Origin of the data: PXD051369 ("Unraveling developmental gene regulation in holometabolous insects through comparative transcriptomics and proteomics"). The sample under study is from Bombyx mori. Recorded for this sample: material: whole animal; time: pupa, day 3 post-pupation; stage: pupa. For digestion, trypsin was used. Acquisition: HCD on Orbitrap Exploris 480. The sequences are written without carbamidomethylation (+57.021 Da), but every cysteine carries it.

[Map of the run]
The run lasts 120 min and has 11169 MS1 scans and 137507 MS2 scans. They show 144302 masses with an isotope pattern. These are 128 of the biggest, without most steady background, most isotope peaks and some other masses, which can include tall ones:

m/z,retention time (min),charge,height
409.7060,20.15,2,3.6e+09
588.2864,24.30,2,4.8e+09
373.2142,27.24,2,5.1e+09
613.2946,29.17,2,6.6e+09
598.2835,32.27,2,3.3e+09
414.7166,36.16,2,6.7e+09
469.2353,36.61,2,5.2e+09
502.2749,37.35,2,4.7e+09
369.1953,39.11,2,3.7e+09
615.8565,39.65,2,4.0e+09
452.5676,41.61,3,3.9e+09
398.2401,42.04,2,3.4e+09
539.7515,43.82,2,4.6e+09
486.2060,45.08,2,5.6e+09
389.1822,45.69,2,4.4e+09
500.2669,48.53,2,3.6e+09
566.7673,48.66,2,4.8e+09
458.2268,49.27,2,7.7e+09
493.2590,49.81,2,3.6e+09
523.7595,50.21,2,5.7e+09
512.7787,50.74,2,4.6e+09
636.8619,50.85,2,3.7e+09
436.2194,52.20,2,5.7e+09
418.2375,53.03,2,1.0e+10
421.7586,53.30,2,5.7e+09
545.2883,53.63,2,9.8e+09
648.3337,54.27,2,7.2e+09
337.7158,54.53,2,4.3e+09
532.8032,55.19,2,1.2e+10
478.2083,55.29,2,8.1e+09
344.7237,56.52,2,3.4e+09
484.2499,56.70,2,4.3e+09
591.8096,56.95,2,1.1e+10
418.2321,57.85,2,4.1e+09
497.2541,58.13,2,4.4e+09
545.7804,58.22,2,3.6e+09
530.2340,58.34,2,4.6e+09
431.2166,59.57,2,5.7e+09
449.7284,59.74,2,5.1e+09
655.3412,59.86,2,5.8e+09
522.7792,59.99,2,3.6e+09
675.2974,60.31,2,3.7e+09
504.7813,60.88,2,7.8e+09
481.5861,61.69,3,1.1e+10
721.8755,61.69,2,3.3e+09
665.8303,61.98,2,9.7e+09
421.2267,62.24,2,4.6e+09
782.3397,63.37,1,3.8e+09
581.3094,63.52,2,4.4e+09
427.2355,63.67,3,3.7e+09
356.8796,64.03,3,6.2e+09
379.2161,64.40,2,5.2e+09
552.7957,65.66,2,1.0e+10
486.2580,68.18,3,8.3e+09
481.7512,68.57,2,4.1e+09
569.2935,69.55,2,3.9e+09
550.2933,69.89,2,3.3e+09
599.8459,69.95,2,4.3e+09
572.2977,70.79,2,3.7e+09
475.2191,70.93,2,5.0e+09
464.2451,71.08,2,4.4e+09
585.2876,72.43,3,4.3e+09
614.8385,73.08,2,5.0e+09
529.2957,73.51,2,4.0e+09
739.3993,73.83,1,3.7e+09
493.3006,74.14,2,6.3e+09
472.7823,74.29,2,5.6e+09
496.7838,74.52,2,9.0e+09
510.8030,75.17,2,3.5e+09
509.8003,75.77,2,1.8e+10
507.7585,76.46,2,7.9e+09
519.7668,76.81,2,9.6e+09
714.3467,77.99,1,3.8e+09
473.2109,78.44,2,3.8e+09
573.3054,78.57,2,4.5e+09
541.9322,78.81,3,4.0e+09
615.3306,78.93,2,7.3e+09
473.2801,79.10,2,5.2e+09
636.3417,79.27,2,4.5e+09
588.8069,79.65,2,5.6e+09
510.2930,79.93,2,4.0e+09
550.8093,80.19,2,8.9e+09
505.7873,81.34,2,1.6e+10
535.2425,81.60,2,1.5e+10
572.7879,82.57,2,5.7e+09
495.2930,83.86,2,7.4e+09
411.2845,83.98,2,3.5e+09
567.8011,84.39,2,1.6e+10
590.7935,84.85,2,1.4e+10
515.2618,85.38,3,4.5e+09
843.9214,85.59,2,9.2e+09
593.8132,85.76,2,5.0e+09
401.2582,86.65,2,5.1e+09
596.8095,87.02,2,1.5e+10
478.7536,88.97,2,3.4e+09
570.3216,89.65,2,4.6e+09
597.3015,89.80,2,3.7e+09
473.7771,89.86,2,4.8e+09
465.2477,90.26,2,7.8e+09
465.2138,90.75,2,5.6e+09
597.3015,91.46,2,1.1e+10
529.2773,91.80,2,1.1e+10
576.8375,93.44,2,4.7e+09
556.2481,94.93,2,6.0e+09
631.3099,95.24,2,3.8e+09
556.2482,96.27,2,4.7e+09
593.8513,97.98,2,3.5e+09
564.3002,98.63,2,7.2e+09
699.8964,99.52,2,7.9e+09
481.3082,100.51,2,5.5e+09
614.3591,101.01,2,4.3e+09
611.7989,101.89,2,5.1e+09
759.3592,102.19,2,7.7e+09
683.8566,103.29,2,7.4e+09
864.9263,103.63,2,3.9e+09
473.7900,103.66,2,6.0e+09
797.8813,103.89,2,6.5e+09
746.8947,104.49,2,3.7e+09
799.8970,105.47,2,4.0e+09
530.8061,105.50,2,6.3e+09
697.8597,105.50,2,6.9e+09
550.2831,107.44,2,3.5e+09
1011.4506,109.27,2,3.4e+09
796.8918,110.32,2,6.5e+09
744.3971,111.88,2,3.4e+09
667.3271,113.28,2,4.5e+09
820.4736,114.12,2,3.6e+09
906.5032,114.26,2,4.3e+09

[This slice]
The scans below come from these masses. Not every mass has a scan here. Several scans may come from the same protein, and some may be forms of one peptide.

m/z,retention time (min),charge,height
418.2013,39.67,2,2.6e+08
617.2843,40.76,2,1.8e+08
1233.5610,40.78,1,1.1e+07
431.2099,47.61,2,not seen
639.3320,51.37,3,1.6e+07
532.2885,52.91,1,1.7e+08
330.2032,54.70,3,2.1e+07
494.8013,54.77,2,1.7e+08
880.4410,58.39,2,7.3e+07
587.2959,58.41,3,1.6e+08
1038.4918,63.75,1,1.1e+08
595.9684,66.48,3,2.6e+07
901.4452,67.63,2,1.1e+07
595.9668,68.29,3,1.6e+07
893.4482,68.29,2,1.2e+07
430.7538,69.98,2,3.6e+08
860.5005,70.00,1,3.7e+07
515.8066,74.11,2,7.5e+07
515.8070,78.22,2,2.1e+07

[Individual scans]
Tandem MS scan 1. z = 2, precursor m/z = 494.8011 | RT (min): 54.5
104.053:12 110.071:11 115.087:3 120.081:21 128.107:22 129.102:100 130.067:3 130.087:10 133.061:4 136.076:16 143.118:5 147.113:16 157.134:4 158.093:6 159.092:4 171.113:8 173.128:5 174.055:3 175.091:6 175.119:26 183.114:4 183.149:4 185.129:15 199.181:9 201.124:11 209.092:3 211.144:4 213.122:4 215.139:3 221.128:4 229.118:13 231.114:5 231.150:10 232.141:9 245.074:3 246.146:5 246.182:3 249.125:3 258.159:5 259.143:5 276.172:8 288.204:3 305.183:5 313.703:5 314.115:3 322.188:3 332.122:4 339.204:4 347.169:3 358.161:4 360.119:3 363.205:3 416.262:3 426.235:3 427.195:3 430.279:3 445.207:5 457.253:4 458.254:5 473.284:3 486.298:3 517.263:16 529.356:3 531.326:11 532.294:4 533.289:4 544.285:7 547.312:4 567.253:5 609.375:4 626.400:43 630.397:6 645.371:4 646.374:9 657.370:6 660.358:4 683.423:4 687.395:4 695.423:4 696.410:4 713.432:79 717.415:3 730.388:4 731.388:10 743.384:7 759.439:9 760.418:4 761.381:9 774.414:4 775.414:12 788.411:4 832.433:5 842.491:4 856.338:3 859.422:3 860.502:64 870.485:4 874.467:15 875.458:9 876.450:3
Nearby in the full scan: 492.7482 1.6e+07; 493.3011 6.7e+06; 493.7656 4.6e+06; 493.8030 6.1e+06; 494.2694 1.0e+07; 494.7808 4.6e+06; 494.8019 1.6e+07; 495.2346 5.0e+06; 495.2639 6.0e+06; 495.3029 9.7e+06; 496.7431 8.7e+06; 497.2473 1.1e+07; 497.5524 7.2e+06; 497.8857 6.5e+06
Suggested sequence: KFSPIQLR
ID confidence: near certain
Runners-up: -
Annotation: immonium F at 120.081, y1-NH3 at 158.093, y1 at 175.119, b2-H2O at 258.159, b2-NH3 at 259.143, b2 at 276.172, y2 at 288.204, y5^2 at 313.703, internal-PIQ at 339.204, b3 at 363.205, y3 at 416.262, internal-SPIQ at 426.235, y5-NH3 at 609.375, y5 at 626.400, y6-H2O at 695.423, y6-NH3 at 696.410, y6 at 713.432, y7-H2O at 842.491, y7 at 860.502

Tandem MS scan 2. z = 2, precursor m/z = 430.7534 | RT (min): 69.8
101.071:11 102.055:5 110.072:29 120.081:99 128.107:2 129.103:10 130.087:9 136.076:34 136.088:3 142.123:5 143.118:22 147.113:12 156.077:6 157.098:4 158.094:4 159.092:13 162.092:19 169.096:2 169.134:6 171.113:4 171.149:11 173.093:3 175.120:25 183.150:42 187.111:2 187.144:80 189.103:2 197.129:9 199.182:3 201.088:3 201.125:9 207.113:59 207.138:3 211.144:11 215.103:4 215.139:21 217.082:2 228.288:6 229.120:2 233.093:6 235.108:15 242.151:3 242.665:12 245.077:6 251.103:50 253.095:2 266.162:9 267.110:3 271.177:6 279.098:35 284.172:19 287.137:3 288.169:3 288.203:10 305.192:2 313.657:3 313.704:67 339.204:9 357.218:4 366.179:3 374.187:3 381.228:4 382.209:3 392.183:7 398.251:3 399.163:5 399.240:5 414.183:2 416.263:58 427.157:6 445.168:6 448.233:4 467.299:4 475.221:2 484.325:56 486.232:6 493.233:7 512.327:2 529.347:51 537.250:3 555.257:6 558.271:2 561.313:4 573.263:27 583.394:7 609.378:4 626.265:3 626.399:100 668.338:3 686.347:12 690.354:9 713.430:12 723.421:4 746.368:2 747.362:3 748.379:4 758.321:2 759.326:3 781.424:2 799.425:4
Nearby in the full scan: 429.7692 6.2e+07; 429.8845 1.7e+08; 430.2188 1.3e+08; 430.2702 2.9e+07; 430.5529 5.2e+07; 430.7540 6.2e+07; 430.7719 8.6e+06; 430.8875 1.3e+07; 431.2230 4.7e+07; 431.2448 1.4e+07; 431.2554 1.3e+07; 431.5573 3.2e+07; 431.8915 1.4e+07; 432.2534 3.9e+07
Relative to scan 1, this peptide measures about 128.10 Da lighter. Recurring here: scan 1's y1, y2, y3, y5, y5^2 and y6. Shifted by that mass: that scan's b3 to 235.108 (b2 here).
Suggested sequence: FSPIQLR
ID confidence: near certain
Runners-up: -
Annotation: immonium Q at 101.071, immonium F at 120.081, y1-NH3 at 158.094, y1 at 175.120, a2 at 207.113, b2 at 235.108, y2-NH3 at 271.177, y2 at 288.203, y5-NH3^2 at 305.192, y5^2 at 313.704, internal-PIQ at 339.204, y6^2 at 357.218, y3-H2O at 398.251, y3-NH3 at 399.240, y3 at 416.263, y4 at 529.347, y5-NH3 at 609.378, y5 at 626.399, y6 at 713.430

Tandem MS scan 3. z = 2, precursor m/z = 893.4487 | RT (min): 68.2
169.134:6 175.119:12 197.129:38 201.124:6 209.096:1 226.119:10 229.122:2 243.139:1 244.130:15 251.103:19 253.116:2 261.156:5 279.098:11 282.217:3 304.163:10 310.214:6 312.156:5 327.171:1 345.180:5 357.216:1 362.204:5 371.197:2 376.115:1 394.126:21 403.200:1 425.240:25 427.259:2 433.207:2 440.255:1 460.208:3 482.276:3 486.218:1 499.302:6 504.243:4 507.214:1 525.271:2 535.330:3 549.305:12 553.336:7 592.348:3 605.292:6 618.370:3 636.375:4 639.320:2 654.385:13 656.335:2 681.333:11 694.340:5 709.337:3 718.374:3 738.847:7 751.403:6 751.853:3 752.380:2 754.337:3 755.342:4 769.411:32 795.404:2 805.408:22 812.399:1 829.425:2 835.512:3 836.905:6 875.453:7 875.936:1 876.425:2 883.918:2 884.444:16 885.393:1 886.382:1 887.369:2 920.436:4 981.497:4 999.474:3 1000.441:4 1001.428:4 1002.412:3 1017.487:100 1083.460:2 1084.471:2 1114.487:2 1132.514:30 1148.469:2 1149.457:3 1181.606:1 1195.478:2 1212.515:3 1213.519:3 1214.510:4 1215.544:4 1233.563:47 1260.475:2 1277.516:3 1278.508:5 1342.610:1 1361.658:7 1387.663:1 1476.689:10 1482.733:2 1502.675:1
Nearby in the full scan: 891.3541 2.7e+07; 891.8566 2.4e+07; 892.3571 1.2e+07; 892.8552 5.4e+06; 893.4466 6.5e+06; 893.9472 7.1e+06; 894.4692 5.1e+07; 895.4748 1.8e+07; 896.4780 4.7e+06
Suggested sequence: [Delta:H(2)C(2)]-LGIDKTDPDSLTAEER
ID confidence: likely
Runners-up: -
Annotation: a2 at 169.134, y1 at 175.119, b2 at 197.129, internal-SL at 201.124, internal-DK at 244.130, a3 at 282.217, y2 at 304.163, b3 at 310.214, internal-DKT at 345.180, internal-IDK at 357.216, b4 at 425.240, y3 at 433.207, internal-DKTD at 460.208, y4 at 504.243, b5-H2O at 535.330, b5 at 553.336, y5 at 605.292, b6-H2O at 636.375, b6 at 654.385, y12^2 at 681.333, y6 at 718.374, y13^2 at 738.847, b7-H2O at 751.403, b7-NH3 at 752.380, b7 at 769.411, y7 at 805.408, parent-H2O^2 at 884.444, y8 at 920.436, b9 at 981.497, y9-H2O at 999.474, y9 at 1017.487, y10 at 1132.514, b11 at 1181.606, y11-H2O at 1215.544, y11 at 1233.563, y12 at 1361.658, y13 at 1476.689, b14 at 1482.733

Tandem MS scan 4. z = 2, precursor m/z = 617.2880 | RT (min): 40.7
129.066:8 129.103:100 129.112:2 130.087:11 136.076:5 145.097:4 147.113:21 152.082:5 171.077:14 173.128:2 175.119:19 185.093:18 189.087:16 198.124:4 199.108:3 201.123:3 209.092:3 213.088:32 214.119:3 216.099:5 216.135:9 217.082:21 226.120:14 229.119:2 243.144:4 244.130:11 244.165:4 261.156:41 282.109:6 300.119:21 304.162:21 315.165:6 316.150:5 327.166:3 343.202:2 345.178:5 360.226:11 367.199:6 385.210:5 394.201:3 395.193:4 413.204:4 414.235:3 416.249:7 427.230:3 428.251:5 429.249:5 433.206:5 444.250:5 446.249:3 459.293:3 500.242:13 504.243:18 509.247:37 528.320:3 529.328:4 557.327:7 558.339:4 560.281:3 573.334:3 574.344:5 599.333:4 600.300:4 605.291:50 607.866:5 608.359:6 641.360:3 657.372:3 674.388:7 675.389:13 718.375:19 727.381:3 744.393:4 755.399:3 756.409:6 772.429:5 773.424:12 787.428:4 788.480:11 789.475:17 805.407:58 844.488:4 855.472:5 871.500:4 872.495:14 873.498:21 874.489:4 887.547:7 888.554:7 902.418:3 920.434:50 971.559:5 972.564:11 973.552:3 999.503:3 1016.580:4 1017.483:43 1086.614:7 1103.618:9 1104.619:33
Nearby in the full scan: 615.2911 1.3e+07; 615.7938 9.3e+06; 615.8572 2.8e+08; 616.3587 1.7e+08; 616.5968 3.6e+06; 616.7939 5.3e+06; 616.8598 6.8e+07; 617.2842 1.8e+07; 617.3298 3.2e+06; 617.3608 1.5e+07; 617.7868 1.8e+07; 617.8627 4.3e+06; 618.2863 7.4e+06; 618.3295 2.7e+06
Suggested sequence: TDPDSLTAEER
ID confidence: very likely
Runners-up: -
Annotation: y1 at 175.119, a2 at 189.087, b2 at 217.082, internal-PDS-H2O at 282.109, internal-PDS at 300.119, y2 at 304.162, internal-DSL at 316.150, y7-H2O^2 at 394.201, internal-PDSL at 413.204, y3 at 433.206, y9-H2O^2 at 500.242, y4 at 504.243, y9^2 at 509.247, y5 at 605.291, y6 at 718.375, y7 at 805.407, y8-H2O at 902.418, y8 at 920.434, y9 at 1017.483
Probable second peptide in the scan: KSEVITNVVNK (2+, m/z 615.86): y1 at 147.113, b2 at 216.135, y2 at 261.156, b3 at 345.178, y3 at 360.226, b4 at 444.250, y4 at 459.293, b5 at 557.327, y5 at 573.334, y6 at 674.388

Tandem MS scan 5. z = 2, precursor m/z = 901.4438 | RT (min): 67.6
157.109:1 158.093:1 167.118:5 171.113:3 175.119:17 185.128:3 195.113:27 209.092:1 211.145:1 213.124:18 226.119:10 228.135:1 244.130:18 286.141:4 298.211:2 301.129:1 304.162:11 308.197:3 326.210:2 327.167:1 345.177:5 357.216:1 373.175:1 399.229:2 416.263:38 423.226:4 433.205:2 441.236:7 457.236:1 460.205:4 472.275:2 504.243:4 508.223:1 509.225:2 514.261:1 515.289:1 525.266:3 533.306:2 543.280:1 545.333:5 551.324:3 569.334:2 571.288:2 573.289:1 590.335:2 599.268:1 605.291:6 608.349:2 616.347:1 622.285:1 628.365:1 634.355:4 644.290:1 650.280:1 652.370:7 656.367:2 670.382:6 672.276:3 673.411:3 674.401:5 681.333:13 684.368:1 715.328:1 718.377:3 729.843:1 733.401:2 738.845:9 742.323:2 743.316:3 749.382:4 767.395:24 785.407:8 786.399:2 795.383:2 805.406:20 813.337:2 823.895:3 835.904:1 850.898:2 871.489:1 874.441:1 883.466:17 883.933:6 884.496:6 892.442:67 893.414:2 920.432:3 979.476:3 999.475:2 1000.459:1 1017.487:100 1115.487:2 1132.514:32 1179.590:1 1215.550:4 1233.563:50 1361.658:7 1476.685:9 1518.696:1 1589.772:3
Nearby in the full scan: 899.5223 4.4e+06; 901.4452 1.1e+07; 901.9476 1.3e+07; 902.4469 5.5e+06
Against scan 4, the neutral mass is about 568.31 Da heavier. Shared peaks include scan 4's y2, y3, y4, y5, y6, y7, y8 and y9. Moved by the same mass: scan 4's b2 to 785.407 (b7 here).
Suggested sequence: [Acetyl]-LGIDKTDPDSLTAEER
ID confidence: very likely
Runners-up: -
Annotation: y1-H2O at 157.109, y1-NH3 at 158.093, internal-GI at 171.113, y1 at 175.119, a2 at 185.128, b2-H2O at 195.113, b2 at 213.124, internal-DK at 244.130, internal-GID at 286.141, a3 at 298.211, y2 at 304.162, b3-H2O at 308.197, b3 at 326.210, internal-DKT-H2O at 327.167, internal-DKT at 345.177, internal-IDK at 357.216, b4-H2O at 423.226, y3 at 433.205, b4 at 441.236, internal-DKTD at 460.205, y4 at 504.243, b5-H2O at 551.324, b5 at 569.334, y5 at 605.291, b6-H2O at 652.370, b6 at 670.382, y12^2 at 681.333, y6 at 718.377, y13-H2O^2 at 729.843, y13^2 at 738.845, b7-H2O at 767.395, b7 at 785.407, y14^2 at 795.383, y7 at 805.406, y15^2 at 823.895, parent-H2O^2 at 892.442, y8 at 920.432, b9-H2O at 979.476, y9-H2O at 999.475, y9-NH3 at 1000.459, y9 at 1017.487, y10-NH3 at 1115.487, y10 at 1132.514, b11-H2O at 1179.590, y11-H2O at 1215.550, y11 at 1233.563, y12 at 1361.658, y13 at 1476.685, y14 at 1589.772

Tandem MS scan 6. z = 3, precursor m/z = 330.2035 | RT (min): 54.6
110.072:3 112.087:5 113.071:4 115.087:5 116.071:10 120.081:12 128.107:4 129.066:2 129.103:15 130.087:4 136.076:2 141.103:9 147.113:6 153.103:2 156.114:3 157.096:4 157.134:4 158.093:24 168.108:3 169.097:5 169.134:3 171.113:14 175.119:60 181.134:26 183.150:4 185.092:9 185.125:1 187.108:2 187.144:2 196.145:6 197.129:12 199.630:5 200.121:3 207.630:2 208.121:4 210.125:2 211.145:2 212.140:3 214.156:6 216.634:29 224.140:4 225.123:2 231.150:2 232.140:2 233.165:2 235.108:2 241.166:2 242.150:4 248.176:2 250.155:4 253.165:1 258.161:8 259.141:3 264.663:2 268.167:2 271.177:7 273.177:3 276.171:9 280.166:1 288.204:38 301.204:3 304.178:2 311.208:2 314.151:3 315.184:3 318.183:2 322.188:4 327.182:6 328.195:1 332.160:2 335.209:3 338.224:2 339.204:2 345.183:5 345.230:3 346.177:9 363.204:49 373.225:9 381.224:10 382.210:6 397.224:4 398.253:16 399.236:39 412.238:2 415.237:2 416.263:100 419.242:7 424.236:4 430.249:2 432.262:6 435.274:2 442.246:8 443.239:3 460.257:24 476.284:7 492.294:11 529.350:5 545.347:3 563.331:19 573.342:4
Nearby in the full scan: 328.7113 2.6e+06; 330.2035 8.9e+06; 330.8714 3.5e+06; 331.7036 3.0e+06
The same neutral mass as scan 1, in a different charge state and at about the same time. The peaks in common include that scan's b2, b3, y1, y2 and y3.
Suggested sequence: KFSPIQLR
ID confidence: near certain
Runners-up: -
Annotation: immonium R-NH3 at 112.087, immonium F at 120.081, internal-SP-CO at 157.096, y1-NH3 at 158.093, y1 at 175.119, internal-PI-CO at 183.150, internal-SP at 185.092, y3-NH3^2 at 200.121, internal-PI at 211.145, internal-IQ-CO at 214.156, internal-FS at 235.108, internal-IQ at 242.150, a2 at 248.176, b2-H2O at 258.161, y2-NH3 at 271.177, b2 at 276.171, y2 at 288.204, internal-FSP-H2O at 314.151, internal-FSP at 332.160, a3 at 335.209, internal-PIQ at 339.204, b3-NH3 at 346.177, b3 at 363.204, y3-H2O at 398.253, y3-NH3 at 399.236, y3 at 416.263, a4 at 432.262, b4-H2O at 442.246, b4 at 460.257, y4 at 529.350, a5 at 545.347, b5 at 573.342

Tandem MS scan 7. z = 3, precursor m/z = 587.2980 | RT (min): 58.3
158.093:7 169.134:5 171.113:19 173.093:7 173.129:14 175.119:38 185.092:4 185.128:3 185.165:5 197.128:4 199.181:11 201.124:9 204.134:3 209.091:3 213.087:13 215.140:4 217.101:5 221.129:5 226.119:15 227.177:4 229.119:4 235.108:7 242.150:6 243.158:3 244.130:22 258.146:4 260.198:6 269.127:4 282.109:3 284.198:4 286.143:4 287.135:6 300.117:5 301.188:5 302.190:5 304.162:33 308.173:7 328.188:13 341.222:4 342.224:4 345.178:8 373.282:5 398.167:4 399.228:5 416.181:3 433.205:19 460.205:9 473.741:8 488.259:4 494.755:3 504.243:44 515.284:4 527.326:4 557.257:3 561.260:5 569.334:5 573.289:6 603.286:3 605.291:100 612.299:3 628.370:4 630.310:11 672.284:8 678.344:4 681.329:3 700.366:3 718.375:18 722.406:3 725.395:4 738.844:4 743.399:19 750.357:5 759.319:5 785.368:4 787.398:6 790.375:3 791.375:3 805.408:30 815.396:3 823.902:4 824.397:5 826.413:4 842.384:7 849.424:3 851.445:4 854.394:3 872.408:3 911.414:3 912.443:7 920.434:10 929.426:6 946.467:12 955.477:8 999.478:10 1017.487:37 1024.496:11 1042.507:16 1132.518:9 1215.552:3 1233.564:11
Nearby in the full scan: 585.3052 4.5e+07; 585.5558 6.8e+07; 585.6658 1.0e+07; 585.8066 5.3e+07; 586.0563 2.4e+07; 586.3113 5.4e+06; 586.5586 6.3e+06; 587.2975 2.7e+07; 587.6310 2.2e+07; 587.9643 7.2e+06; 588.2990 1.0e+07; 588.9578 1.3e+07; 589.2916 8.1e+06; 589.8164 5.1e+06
Against scan 5, the neutral mass is about 42.00 Da lighter. The peaks in common include that scan's y7, y8, y9, y10, y11, y12^2, y13^2 and y15^2. Moved by the same mass: scan 5's b4 to 399.228, b6 to 628.370, b7 to 743.399.
Suggested sequence: LGIDKTDPDSLTAEER
ID confidence: near certain
Runners-up: -
Annotation: y1-NH3 at 158.093, b2 at 171.113, internal-TA at 173.093, internal-SL-CO at 173.129, y1 at 175.119, internal-DP-CO at 185.092, internal-LT-H2O at 197.128, internal-SL at 201.124, internal-DP at 213.087, internal-LT at 215.140, internal-ID at 229.119, internal-DK at 244.130, internal-PDS-H2O at 282.109, b3 at 284.198, internal-GID at 286.143, y2-NH3 at 287.135, internal-PDS at 300.117, y2 at 304.162, internal-DKT at 345.178, b4 at 399.228, y3-NH3 at 416.181, y3 at 433.205, internal-DKTD at 460.205, y4 at 504.243, y5 at 605.291, b6 at 628.370, y12^2 at 681.329, y6-H2O at 700.366, y6 at 718.375, y13^2 at 738.844, b7 at 743.399, y7-H2O at 787.398, y7 at 805.408, y15^2 at 823.902, y15^2 13C at 824.397, y8 at 920.434, b9 at 955.477, y9-H2O at 999.478, y9 at 1017.487, b10-H2O at 1024.496, b10 at 1042.507, y10 at 1132.518, y11-H2O at 1215.552, y11 at 1233.564

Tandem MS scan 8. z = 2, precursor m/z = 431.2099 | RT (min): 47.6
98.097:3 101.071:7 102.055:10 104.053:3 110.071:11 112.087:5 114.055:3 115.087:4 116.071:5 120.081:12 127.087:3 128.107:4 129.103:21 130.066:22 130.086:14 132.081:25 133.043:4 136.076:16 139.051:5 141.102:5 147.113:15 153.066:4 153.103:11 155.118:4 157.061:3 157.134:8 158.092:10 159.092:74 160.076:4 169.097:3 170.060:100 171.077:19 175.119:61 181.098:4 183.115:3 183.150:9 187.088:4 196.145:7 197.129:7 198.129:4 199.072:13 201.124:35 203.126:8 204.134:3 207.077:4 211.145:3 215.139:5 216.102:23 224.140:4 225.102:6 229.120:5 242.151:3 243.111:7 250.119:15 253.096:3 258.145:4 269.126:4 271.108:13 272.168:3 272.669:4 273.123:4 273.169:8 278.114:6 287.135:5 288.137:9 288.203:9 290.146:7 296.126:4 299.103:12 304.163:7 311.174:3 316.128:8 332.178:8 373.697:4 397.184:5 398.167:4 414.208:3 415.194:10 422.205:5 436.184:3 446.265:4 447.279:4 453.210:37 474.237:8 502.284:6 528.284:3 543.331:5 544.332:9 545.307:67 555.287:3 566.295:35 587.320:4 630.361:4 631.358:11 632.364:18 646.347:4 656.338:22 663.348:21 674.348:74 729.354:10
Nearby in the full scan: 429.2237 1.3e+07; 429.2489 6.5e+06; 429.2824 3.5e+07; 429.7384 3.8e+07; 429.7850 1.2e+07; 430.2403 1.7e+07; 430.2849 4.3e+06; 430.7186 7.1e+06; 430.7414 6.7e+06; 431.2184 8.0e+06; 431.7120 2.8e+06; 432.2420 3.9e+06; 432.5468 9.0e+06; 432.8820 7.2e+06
Suggested sequence: [Delta:H(2)C(2)]-DGPLYDR
ID confidence: likely
Runners-up: -
Annotation: immonium R-NH3 at 112.087, a1 at 114.055, immonium Y at 136.076, y1-NH3 at 158.092, a2 at 171.077, y1 at 175.119, b2 at 199.072, y2-NH3 at 273.123, b3-H2O at 278.114, y2 at 290.146, b3 at 296.126, y5^2 at 332.178, parent-H2O^2 at 422.205, y3-NH3 at 436.184, y3 at 453.210, y4 at 566.295, y5 at 663.348

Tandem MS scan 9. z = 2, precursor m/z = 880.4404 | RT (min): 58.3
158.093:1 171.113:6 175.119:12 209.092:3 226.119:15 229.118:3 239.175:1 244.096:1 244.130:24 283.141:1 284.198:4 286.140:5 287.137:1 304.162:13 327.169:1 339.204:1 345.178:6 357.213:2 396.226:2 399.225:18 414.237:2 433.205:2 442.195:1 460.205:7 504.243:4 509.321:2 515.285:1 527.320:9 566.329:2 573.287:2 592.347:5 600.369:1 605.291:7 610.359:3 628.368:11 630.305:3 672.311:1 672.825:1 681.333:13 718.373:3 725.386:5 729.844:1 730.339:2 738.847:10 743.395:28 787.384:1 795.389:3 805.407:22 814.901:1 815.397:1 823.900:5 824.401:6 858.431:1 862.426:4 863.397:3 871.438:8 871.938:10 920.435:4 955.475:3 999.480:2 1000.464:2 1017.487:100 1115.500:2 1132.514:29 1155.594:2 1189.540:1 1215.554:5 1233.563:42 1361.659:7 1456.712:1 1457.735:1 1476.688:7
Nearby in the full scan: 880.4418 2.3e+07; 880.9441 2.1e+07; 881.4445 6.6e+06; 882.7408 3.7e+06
Same neutral mass as scan 7, at another charge and at about the same time. Recurring here: scan 7's y7, y8, y9, y10, y11, y12^2, y13^2 and y15^2.
Suggested sequence: LGIDKTDPDSLTAEER
ID confidence: near certain
Runners-up: -
Annotation: y1-NH3 at 158.093, b2 at 171.113, y1 at 175.119, internal-ID at 229.118, internal-DK at 244.130, b3 at 284.198, internal-GID at 286.140, y2-NH3 at 287.137, y2 at 304.162, internal-DKT-H2O at 327.169, internal-DKT at 345.178, internal-IDK at 357.213, b4 at 399.225, internal-GIDK at 414.237, y3 at 433.205, internal-DKTD at 460.205, y4 at 504.243, b5 at 527.320, a6 at 600.369, y5 at 605.291, b6-H2O at 610.359, b6 at 628.368, y12-NH3^2 at 672.825, y12^2 at 681.333, y6 at 718.373, b7-H2O at 725.386, y13-H2O^2 at 729.844, y13-NH3^2 at 730.339, y13^2 at 738.847, b7 at 743.395, y14^2 at 795.389, y7 at 805.407, y15-H2O^2 at 814.901, y15-H2O^2 13C at 815.397, y15^2 at 823.900, y15^2 13C at 824.401, parent-H2O^2 at 871.438, parent-H2O^2 13C at 871.938, y8 at 920.435, b9 at 955.475, y9-H2O at 999.480, y9-NH3 at 1000.464, y9 at 1017.487, y10 at 1132.514, b11 at 1155.594, y11-H2O at 1215.554, y11 at 1233.563, y12 at 1361.659, b14 at 1456.712, y13 at 1476.688

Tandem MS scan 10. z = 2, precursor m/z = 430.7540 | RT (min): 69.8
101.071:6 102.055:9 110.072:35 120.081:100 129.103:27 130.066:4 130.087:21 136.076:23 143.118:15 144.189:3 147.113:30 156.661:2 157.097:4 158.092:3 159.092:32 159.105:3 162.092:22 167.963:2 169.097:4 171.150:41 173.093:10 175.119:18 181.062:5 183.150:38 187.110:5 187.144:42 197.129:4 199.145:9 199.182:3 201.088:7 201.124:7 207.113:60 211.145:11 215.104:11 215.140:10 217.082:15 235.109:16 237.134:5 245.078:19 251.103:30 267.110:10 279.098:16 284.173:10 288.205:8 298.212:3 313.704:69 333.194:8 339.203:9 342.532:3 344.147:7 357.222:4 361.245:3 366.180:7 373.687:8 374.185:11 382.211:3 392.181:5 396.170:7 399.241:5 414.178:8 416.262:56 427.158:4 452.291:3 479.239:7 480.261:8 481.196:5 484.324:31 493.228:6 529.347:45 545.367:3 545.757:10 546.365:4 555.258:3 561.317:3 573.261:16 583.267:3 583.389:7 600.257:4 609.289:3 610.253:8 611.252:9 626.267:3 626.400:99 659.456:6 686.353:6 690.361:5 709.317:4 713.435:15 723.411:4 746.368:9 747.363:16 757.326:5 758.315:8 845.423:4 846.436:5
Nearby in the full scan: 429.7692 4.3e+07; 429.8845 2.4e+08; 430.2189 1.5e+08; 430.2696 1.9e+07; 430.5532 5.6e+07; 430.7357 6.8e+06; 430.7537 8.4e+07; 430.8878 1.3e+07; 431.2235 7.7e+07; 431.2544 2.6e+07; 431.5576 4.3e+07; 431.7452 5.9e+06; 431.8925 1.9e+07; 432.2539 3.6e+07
The same precursor as scan 2 and at about the same time. Recurring here: scan 2's y1, y2, y3, y4, y5, y5^2, y6 and y6^2.
Suggested sequence: FSPIQLR
ID confidence: near certain
Runners-up: -
Annotation: immonium Q at 101.071, immonium F at 120.081, y1-NH3 at 158.092, y1 at 175.119, a2 at 207.113, b2 at 235.109, y2 at 288.205, y5^2 at 313.704, internal-PIQ at 339.203, y6^2 at 357.222, y3-NH3 at 399.241, y3 at 416.262, internal-PIQL at 452.291, y4 at 529.347, y5 at 626.400, y6 at 713.435

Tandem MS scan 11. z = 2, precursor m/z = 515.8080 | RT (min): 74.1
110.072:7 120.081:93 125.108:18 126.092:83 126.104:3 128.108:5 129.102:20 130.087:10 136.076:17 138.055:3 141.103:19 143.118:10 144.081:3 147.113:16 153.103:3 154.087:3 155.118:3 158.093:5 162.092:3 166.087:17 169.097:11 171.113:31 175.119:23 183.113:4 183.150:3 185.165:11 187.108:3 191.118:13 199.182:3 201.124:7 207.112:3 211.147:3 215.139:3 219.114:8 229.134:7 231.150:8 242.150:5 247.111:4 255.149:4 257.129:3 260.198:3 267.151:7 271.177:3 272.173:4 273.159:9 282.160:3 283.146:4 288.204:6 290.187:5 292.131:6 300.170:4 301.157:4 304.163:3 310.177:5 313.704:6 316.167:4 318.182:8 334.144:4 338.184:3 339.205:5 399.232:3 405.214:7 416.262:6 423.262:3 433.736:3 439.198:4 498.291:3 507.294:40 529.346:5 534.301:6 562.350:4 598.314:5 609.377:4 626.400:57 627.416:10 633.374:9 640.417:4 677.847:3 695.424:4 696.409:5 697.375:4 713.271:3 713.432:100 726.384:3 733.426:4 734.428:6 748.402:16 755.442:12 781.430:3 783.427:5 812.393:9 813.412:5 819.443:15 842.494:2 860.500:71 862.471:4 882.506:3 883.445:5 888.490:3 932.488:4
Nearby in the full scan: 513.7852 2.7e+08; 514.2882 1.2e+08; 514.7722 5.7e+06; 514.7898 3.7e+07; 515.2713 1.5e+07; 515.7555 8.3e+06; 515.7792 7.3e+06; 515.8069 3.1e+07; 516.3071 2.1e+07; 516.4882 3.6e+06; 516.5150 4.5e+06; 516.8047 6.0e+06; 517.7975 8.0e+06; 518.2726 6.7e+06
Against scan 6, the neutral mass is about 42.01 Da heavier. Recurring here: scan 6's y1, y2, y3 and y4. Shifted by that mass: that scan's b2 to 318.182, b3 to 405.214.
Suggested sequence: [Acetyl]-KFSPIQLR
ID confidence: very likely
Runners-up: -
Annotation: immonium F at 120.081, a1 at 143.118, y1-NH3 at 158.093, b1 at 171.113, y1 at 175.119, internal-IQ at 242.150, y2-NH3 at 271.177, y2 at 288.204, a2 at 290.187, b2-H2O at 300.170, b2-NH3 at 301.157, y5^2 at 313.704, b2 at 318.182, internal-PIQ at 339.205, y3-NH3 at 399.232, b3 at 405.214, y3 at 416.262, parent-NH3^2 at 507.294, y4 at 529.346, y5-NH3 at 609.377, y5 at 626.400, y6-H2O at 695.424, y6-NH3 at 696.409, y6 at 713.432, b6-NH3 at 726.384, y7-H2O at 842.494, y7 at 860.500

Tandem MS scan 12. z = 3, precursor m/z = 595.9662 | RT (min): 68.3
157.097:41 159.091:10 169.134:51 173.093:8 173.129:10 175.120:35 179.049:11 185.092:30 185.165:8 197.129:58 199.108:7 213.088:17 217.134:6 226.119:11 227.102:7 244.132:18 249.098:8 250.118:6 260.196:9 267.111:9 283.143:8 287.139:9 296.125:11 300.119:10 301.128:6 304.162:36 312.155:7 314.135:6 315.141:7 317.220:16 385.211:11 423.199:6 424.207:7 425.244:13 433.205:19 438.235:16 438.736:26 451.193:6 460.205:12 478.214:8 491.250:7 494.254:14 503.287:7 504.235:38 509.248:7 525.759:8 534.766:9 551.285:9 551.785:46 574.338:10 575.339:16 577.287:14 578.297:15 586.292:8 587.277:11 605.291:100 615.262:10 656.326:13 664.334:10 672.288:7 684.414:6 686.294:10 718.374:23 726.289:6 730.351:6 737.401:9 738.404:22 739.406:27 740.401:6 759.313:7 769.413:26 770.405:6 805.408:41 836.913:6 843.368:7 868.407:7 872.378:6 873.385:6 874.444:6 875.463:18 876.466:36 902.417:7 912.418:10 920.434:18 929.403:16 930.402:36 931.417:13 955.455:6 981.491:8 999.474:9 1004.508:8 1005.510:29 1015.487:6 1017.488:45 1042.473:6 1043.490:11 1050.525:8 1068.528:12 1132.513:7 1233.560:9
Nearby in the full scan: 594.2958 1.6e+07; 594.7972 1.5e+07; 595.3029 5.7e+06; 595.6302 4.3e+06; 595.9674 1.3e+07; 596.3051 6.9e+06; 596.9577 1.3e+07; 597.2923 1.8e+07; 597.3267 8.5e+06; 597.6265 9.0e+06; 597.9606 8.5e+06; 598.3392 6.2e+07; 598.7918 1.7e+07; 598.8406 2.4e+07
Against scan 7, this peptide measures about 26.00 Da heavier. The peaks in common include scan 7's y3, y5, y6, y7, y8, y9, y10 and y11. Moved by the same mass: that scan's b4 to 425.244, b7 to 769.413, b9 to 981.491, b10 to 1068.528.
Suggested sequence: [Delta:H(2)C(2)]-LGIDKTDPDSLTAEER
ID confidence: very likely
Runners-up: -
Annotation: a2 at 169.134, internal-TA at 173.093, y1 at 175.120, internal-DP-CO at 185.092, b2 at 197.129, internal-DP at 213.088, internal-DK at 244.132, y2-NH3 at 287.139, internal-TDP-H2O at 296.125, internal-PDS at 300.119, y2 at 304.162, internal-TDP at 314.135, b7^2 at 385.211, b4 at 425.244, y3 at 433.205, internal-DKTD at 460.205, b9^2 at 491.250, y9^2 at 509.248, b10-H2O^2 at 525.759, b10^2 at 534.766, y5-H2O at 587.277, y5 at 605.291, y6 at 718.374, b7 at 769.413, y7 at 805.408, y8-H2O at 902.417, y8 at 920.434, b9 at 981.491, y9-H2O at 999.474, y9 at 1017.488, b10 at 1068.528, y10 at 1132.513, y11 at 1233.560

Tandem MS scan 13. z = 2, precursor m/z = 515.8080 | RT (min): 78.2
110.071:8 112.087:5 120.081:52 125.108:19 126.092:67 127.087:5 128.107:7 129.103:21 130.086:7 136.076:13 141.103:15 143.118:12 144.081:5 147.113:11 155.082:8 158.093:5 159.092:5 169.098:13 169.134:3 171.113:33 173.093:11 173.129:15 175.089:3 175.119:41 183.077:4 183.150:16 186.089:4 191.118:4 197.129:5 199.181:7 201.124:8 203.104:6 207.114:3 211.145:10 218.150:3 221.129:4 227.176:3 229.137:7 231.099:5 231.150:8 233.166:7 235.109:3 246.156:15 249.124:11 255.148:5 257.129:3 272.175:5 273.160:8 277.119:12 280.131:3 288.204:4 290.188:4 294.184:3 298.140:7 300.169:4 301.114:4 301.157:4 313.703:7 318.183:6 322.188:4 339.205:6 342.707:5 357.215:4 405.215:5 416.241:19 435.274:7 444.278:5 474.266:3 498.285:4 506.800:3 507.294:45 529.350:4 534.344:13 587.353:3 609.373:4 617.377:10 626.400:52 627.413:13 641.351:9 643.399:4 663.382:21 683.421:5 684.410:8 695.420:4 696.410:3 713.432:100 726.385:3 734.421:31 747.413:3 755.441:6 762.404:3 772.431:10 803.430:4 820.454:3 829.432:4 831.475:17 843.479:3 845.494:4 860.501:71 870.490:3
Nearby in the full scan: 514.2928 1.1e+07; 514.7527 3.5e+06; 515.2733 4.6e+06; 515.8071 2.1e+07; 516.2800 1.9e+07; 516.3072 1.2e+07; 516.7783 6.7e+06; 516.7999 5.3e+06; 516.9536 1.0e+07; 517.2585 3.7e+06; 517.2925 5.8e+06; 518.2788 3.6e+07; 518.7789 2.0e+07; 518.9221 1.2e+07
Same precursor as scan 11, but 4 min later. Recurring here: that scan's b3, y1, y2, y4, y5, y5^2, y6 and y7.
Suggested sequence: [Acetyl]-KFSPIQLR
ID confidence: very likely
Runners-up: -
Annotation: immonium R-NH3 at 112.087, immonium F at 120.081, a1 at 143.118, y1-NH3 at 158.093, b1 at 171.113, y1 at 175.119, internal-PI-CO at 183.150, internal-FS-CO at 207.114, internal-PI at 211.145, internal-FS at 235.109, y2 at 288.204, a2 at 290.188, b2-H2O at 300.169, b2-NH3 at 301.157, y5^2 at 313.703, b2 at 318.183, internal-PIQ at 339.205, b3 at 405.215, parent-H2O^2 at 506.800, parent-NH3^2 at 507.294, y4 at 529.350, y5-NH3 at 609.373, y5 at 626.400, y6-H2O at 695.420, y6-NH3 at 696.410, y6 at 713.432, b6-NH3 at 726.385, y7-NH3 at 843.479, y7 at 860.501

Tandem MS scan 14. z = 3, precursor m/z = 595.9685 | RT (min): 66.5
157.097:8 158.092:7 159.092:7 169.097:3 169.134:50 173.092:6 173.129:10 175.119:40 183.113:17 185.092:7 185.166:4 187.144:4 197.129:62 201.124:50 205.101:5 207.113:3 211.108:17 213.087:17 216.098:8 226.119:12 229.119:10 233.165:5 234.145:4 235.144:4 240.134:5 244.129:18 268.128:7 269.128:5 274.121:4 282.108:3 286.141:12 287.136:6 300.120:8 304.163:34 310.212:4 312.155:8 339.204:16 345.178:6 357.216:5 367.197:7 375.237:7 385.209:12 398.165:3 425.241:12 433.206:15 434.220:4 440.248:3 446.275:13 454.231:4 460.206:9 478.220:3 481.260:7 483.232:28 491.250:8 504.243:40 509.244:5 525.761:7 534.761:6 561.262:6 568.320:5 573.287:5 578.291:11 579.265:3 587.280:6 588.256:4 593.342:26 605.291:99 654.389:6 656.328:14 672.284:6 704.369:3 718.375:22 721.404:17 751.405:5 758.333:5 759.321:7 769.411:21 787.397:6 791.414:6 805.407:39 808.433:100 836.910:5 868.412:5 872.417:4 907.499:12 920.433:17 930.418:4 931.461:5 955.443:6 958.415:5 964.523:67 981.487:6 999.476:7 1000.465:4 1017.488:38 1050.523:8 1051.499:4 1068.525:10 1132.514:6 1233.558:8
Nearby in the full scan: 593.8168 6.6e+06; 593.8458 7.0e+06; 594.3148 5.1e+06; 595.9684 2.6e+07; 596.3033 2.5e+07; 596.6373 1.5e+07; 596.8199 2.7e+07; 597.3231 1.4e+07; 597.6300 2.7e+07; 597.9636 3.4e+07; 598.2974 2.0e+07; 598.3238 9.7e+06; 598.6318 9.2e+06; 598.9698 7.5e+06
Same precursor as scan 12, but 2 min earlier. Recurring here: that scan's y5, y6, y7, y8, y9, y9^2, y10 and y11.
Suggested sequence: [Delta:H(2)C(2)]-LGIDKTDPDSLTAEER
ID confidence: likely
Runners-up: -
Annotation: y1-NH3 at 158.092, a2 at 169.134, internal-TA at 173.092, internal-SL-CO at 173.129, y1 at 175.119, internal-SL-H2O at 183.113, internal-DP-CO at 185.092, b2 at 197.129, internal-SL at 201.124, internal-DP at 213.087, internal-ID at 229.119, internal-DK at 244.129, internal-PDS-H2O at 282.108, internal-GID at 286.141, y2-NH3 at 287.136, internal-PDS at 300.120, y2 at 304.163, b3 at 310.212, internal-DKT at 345.178, internal-IDK at 357.216, b7^2 at 385.209, b4 at 425.241, y3 at 433.206, internal-DKTD at 460.206, b9^2 at 491.250, y4 at 504.243, y9^2 at 509.244, b10-H2O^2 at 525.761, b10^2 at 534.761, y5-H2O at 587.280, y5 at 605.291, b6 at 654.389, y6 at 718.375, b7-H2O at 751.405, b7 at 769.411, y7-H2O at 787.397, y7 at 805.407, y8 at 920.433, b9 at 981.487, y9-H2O at 999.476, y9-NH3 at 1000.465, y9 at 1017.488, b10-H2O at 1050.523, b10-NH3 at 1051.499, b10 at 1068.525, y10 at 1132.514, y11 at 1233.558

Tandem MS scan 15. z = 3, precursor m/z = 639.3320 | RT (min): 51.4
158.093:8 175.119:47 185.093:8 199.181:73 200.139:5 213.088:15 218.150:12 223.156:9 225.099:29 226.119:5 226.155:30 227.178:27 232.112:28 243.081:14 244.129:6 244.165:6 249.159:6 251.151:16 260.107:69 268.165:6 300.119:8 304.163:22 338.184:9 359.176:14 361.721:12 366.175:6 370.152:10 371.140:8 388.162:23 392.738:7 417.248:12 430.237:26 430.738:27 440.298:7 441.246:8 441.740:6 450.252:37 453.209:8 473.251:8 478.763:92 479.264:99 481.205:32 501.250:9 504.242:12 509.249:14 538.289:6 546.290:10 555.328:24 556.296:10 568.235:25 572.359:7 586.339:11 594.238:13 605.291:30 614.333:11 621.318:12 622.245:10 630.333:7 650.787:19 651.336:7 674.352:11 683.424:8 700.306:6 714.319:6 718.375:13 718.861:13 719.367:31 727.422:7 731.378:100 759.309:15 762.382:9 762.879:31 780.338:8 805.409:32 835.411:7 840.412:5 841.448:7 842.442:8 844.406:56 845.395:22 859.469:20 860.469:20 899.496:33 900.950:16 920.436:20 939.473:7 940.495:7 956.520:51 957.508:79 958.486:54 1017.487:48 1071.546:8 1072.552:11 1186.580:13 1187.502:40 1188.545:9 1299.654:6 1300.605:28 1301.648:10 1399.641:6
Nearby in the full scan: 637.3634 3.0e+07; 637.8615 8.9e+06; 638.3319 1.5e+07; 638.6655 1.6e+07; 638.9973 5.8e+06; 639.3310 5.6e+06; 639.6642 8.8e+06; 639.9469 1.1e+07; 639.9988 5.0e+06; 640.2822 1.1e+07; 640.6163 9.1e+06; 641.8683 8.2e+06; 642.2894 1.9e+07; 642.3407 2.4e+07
Against scan 7, the neutral mass is about 156.10 Da heavier. Recurring here: that scan's y1, y2, y4, y5, y6, y7, y8 and y9. Shifted by that mass: scan 7's b3 to 440.298 (b4 here), b4 to 555.328 (b5 here), b7 to 899.496 (b8 here).
Suggested sequence: RLGIDKTDPDSLTAEER
ID confidence: near certain
Runners-up: -
Annotation: y1-NH3 at 158.093, y1 at 175.119, y2 at 304.163, b7^2 at 392.738, b4 at 440.298, b8-H2O^2 at 441.246, b8-NH3^2 at 441.740, b8^2 at 450.252, y4 at 504.242, y9^2 at 509.249, b5 at 555.328, b10^2 at 556.296, y5 at 605.291, b6 at 683.424, y6 at 718.375, y7 at 805.409, b8 at 899.496, y8 at 920.436, parent^2 at 958.486, y9 at 1017.487
Probable second peptide in the scan: ILYSHLDDPKGQEIER (3+, m/z 638.33): b2 at 227.178, y3 at 417.248, y4 at 546.290, b5 at 614.333, y5 at 674.352, b7 at 842.442, y7 at 859.469, y8 at 956.520, y9 at 1071.546, y10 at 1186.580, y11 at 1299.654

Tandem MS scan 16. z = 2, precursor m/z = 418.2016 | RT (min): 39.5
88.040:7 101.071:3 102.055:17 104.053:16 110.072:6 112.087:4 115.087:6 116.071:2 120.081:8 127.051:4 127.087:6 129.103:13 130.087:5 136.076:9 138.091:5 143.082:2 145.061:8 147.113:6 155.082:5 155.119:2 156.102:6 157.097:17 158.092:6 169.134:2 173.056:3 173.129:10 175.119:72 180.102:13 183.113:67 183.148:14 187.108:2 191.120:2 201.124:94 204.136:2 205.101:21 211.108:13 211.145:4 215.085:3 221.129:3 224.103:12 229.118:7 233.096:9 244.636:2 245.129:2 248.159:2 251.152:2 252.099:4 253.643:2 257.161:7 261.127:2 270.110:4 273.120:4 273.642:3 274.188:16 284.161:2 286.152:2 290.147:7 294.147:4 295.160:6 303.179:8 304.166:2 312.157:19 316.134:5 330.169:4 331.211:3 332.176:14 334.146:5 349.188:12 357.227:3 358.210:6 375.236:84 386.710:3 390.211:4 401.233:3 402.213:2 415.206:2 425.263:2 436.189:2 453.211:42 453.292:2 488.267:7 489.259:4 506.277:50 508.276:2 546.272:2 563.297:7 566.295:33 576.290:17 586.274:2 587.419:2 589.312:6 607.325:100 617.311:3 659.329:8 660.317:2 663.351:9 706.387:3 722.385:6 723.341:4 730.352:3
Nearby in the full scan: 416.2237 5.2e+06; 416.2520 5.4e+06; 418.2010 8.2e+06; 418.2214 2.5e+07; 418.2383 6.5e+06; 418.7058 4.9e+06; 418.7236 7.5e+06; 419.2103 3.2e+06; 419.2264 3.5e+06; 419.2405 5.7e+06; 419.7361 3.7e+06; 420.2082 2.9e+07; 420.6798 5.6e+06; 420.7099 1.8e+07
Suggested sequence: DGPLYDR
ID confidence: likely
Runners-up: -
Annotation: a1 at 88.040, immonium R-NH3 at 112.087, immonium Y at 136.076, a2 at 145.061, y1-NH3 at 158.092, b2 at 173.056, y1 at 175.119, b3-H2O at 252.099, b3 at 270.110, y2-NH3 at 273.120, y2 at 290.147, y5^2 at 332.176, y3-NH3 at 436.189, y3 at 453.211, y4 at 566.295, y5 at 663.351

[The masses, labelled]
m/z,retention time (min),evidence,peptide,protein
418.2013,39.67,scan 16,DGPLYDR (uncertain),"C-1-tetrahydrofolate synthase, cytoplasmic (A0A8R1WIE0), if the peptide is right"
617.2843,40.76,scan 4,TDPDSLTAEER,"C-1-tetrahydrofolate synthase, cytoplasmic (A0A8R1WIE0)"
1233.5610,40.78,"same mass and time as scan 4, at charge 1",TDPDSLTAEER,"C-1-tetrahydrofolate synthase, cytoplasmic (A0A8R1WIE0)"
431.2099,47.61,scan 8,[Delta:H(2)C(2)]-DGPLYDR (uncertain),"C-1-tetrahydrofolate synthase, cytoplasmic (A0A8R1WIE0), if the peptide is right"
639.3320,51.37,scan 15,RLGIDKTDPDSLTAEER,"C-1-tetrahydrofolate synthase, cytoplasmic (A0A8R1WIE0)"
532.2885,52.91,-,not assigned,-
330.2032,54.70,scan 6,KFSPIQLR,"C-1-tetrahydrofolate synthase, cytoplasmic (A0A8R1WIE0)"
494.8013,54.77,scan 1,KFSPIQLR,"C-1-tetrahydrofolate synthase, cytoplasmic (A0A8R1WIE0)"
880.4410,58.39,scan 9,LGIDKTDPDSLTAEER,"C-1-tetrahydrofolate synthase, cytoplasmic (A0A8R1WIE0)"
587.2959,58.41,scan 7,LGIDKTDPDSLTAEER,"C-1-tetrahydrofolate synthase, cytoplasmic (A0A8R1WIE0)"
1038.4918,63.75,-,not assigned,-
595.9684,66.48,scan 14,[Delta:H(2)C(2)]-LGIDKTDPDSLTAEER (uncertain),"C-1-tetrahydrofolate synthase, cytoplasmic (A0A8R1WIE0), if the peptide is right"
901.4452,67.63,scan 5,[Acetyl]-LGIDKTDPDSLTAEER,"C-1-tetrahydrofolate synthase, cytoplasmic (A0A8R1WIE0)"
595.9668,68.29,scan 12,[Delta:H(2)C(2)]-LGIDKTDPDSLTAEER,"C-1-tetrahydrofolate synthase, cytoplasmic (A0A8R1WIE0)"
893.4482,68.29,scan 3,[Delta:H(2)C(2)]-LGIDKTDPDSLTAEER (uncertain),"C-1-tetrahydrofolate synthase, cytoplasmic (A0A8R1WIE0), if the peptide is right"
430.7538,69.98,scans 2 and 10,FSPIQLR,"C-1-tetrahydrofolate synthase, cytoplasmic (A0A8R1WIE0)"
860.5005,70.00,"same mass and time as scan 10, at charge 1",FSPIQLR,"C-1-tetrahydrofolate synthase, cytoplasmic (A0A8R1WIE0)"
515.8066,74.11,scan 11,[Acetyl]-KFSPIQLR,"C-1-tetrahydrofolate synthase, cytoplasmic (A0A8R1WIE0)"
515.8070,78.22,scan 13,[Acetyl]-KFSPIQLR,"C-1-tetrahydrofolate synthase, cytoplasmic (A0A8R1WIE0)"

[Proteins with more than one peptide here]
- Scans 1, 2, 4, 5, 6, 7, 9, 10, 11, 12, 13 and 15: 5 peptides of C-1-tetrahydrofolate synthase, cytoplasmic (101743494, A0A8R1WIE0). These scans cover residues 486-493 and 497-513 of its 933 residues. Scans 3, 8, 14 and 16 may belong here too.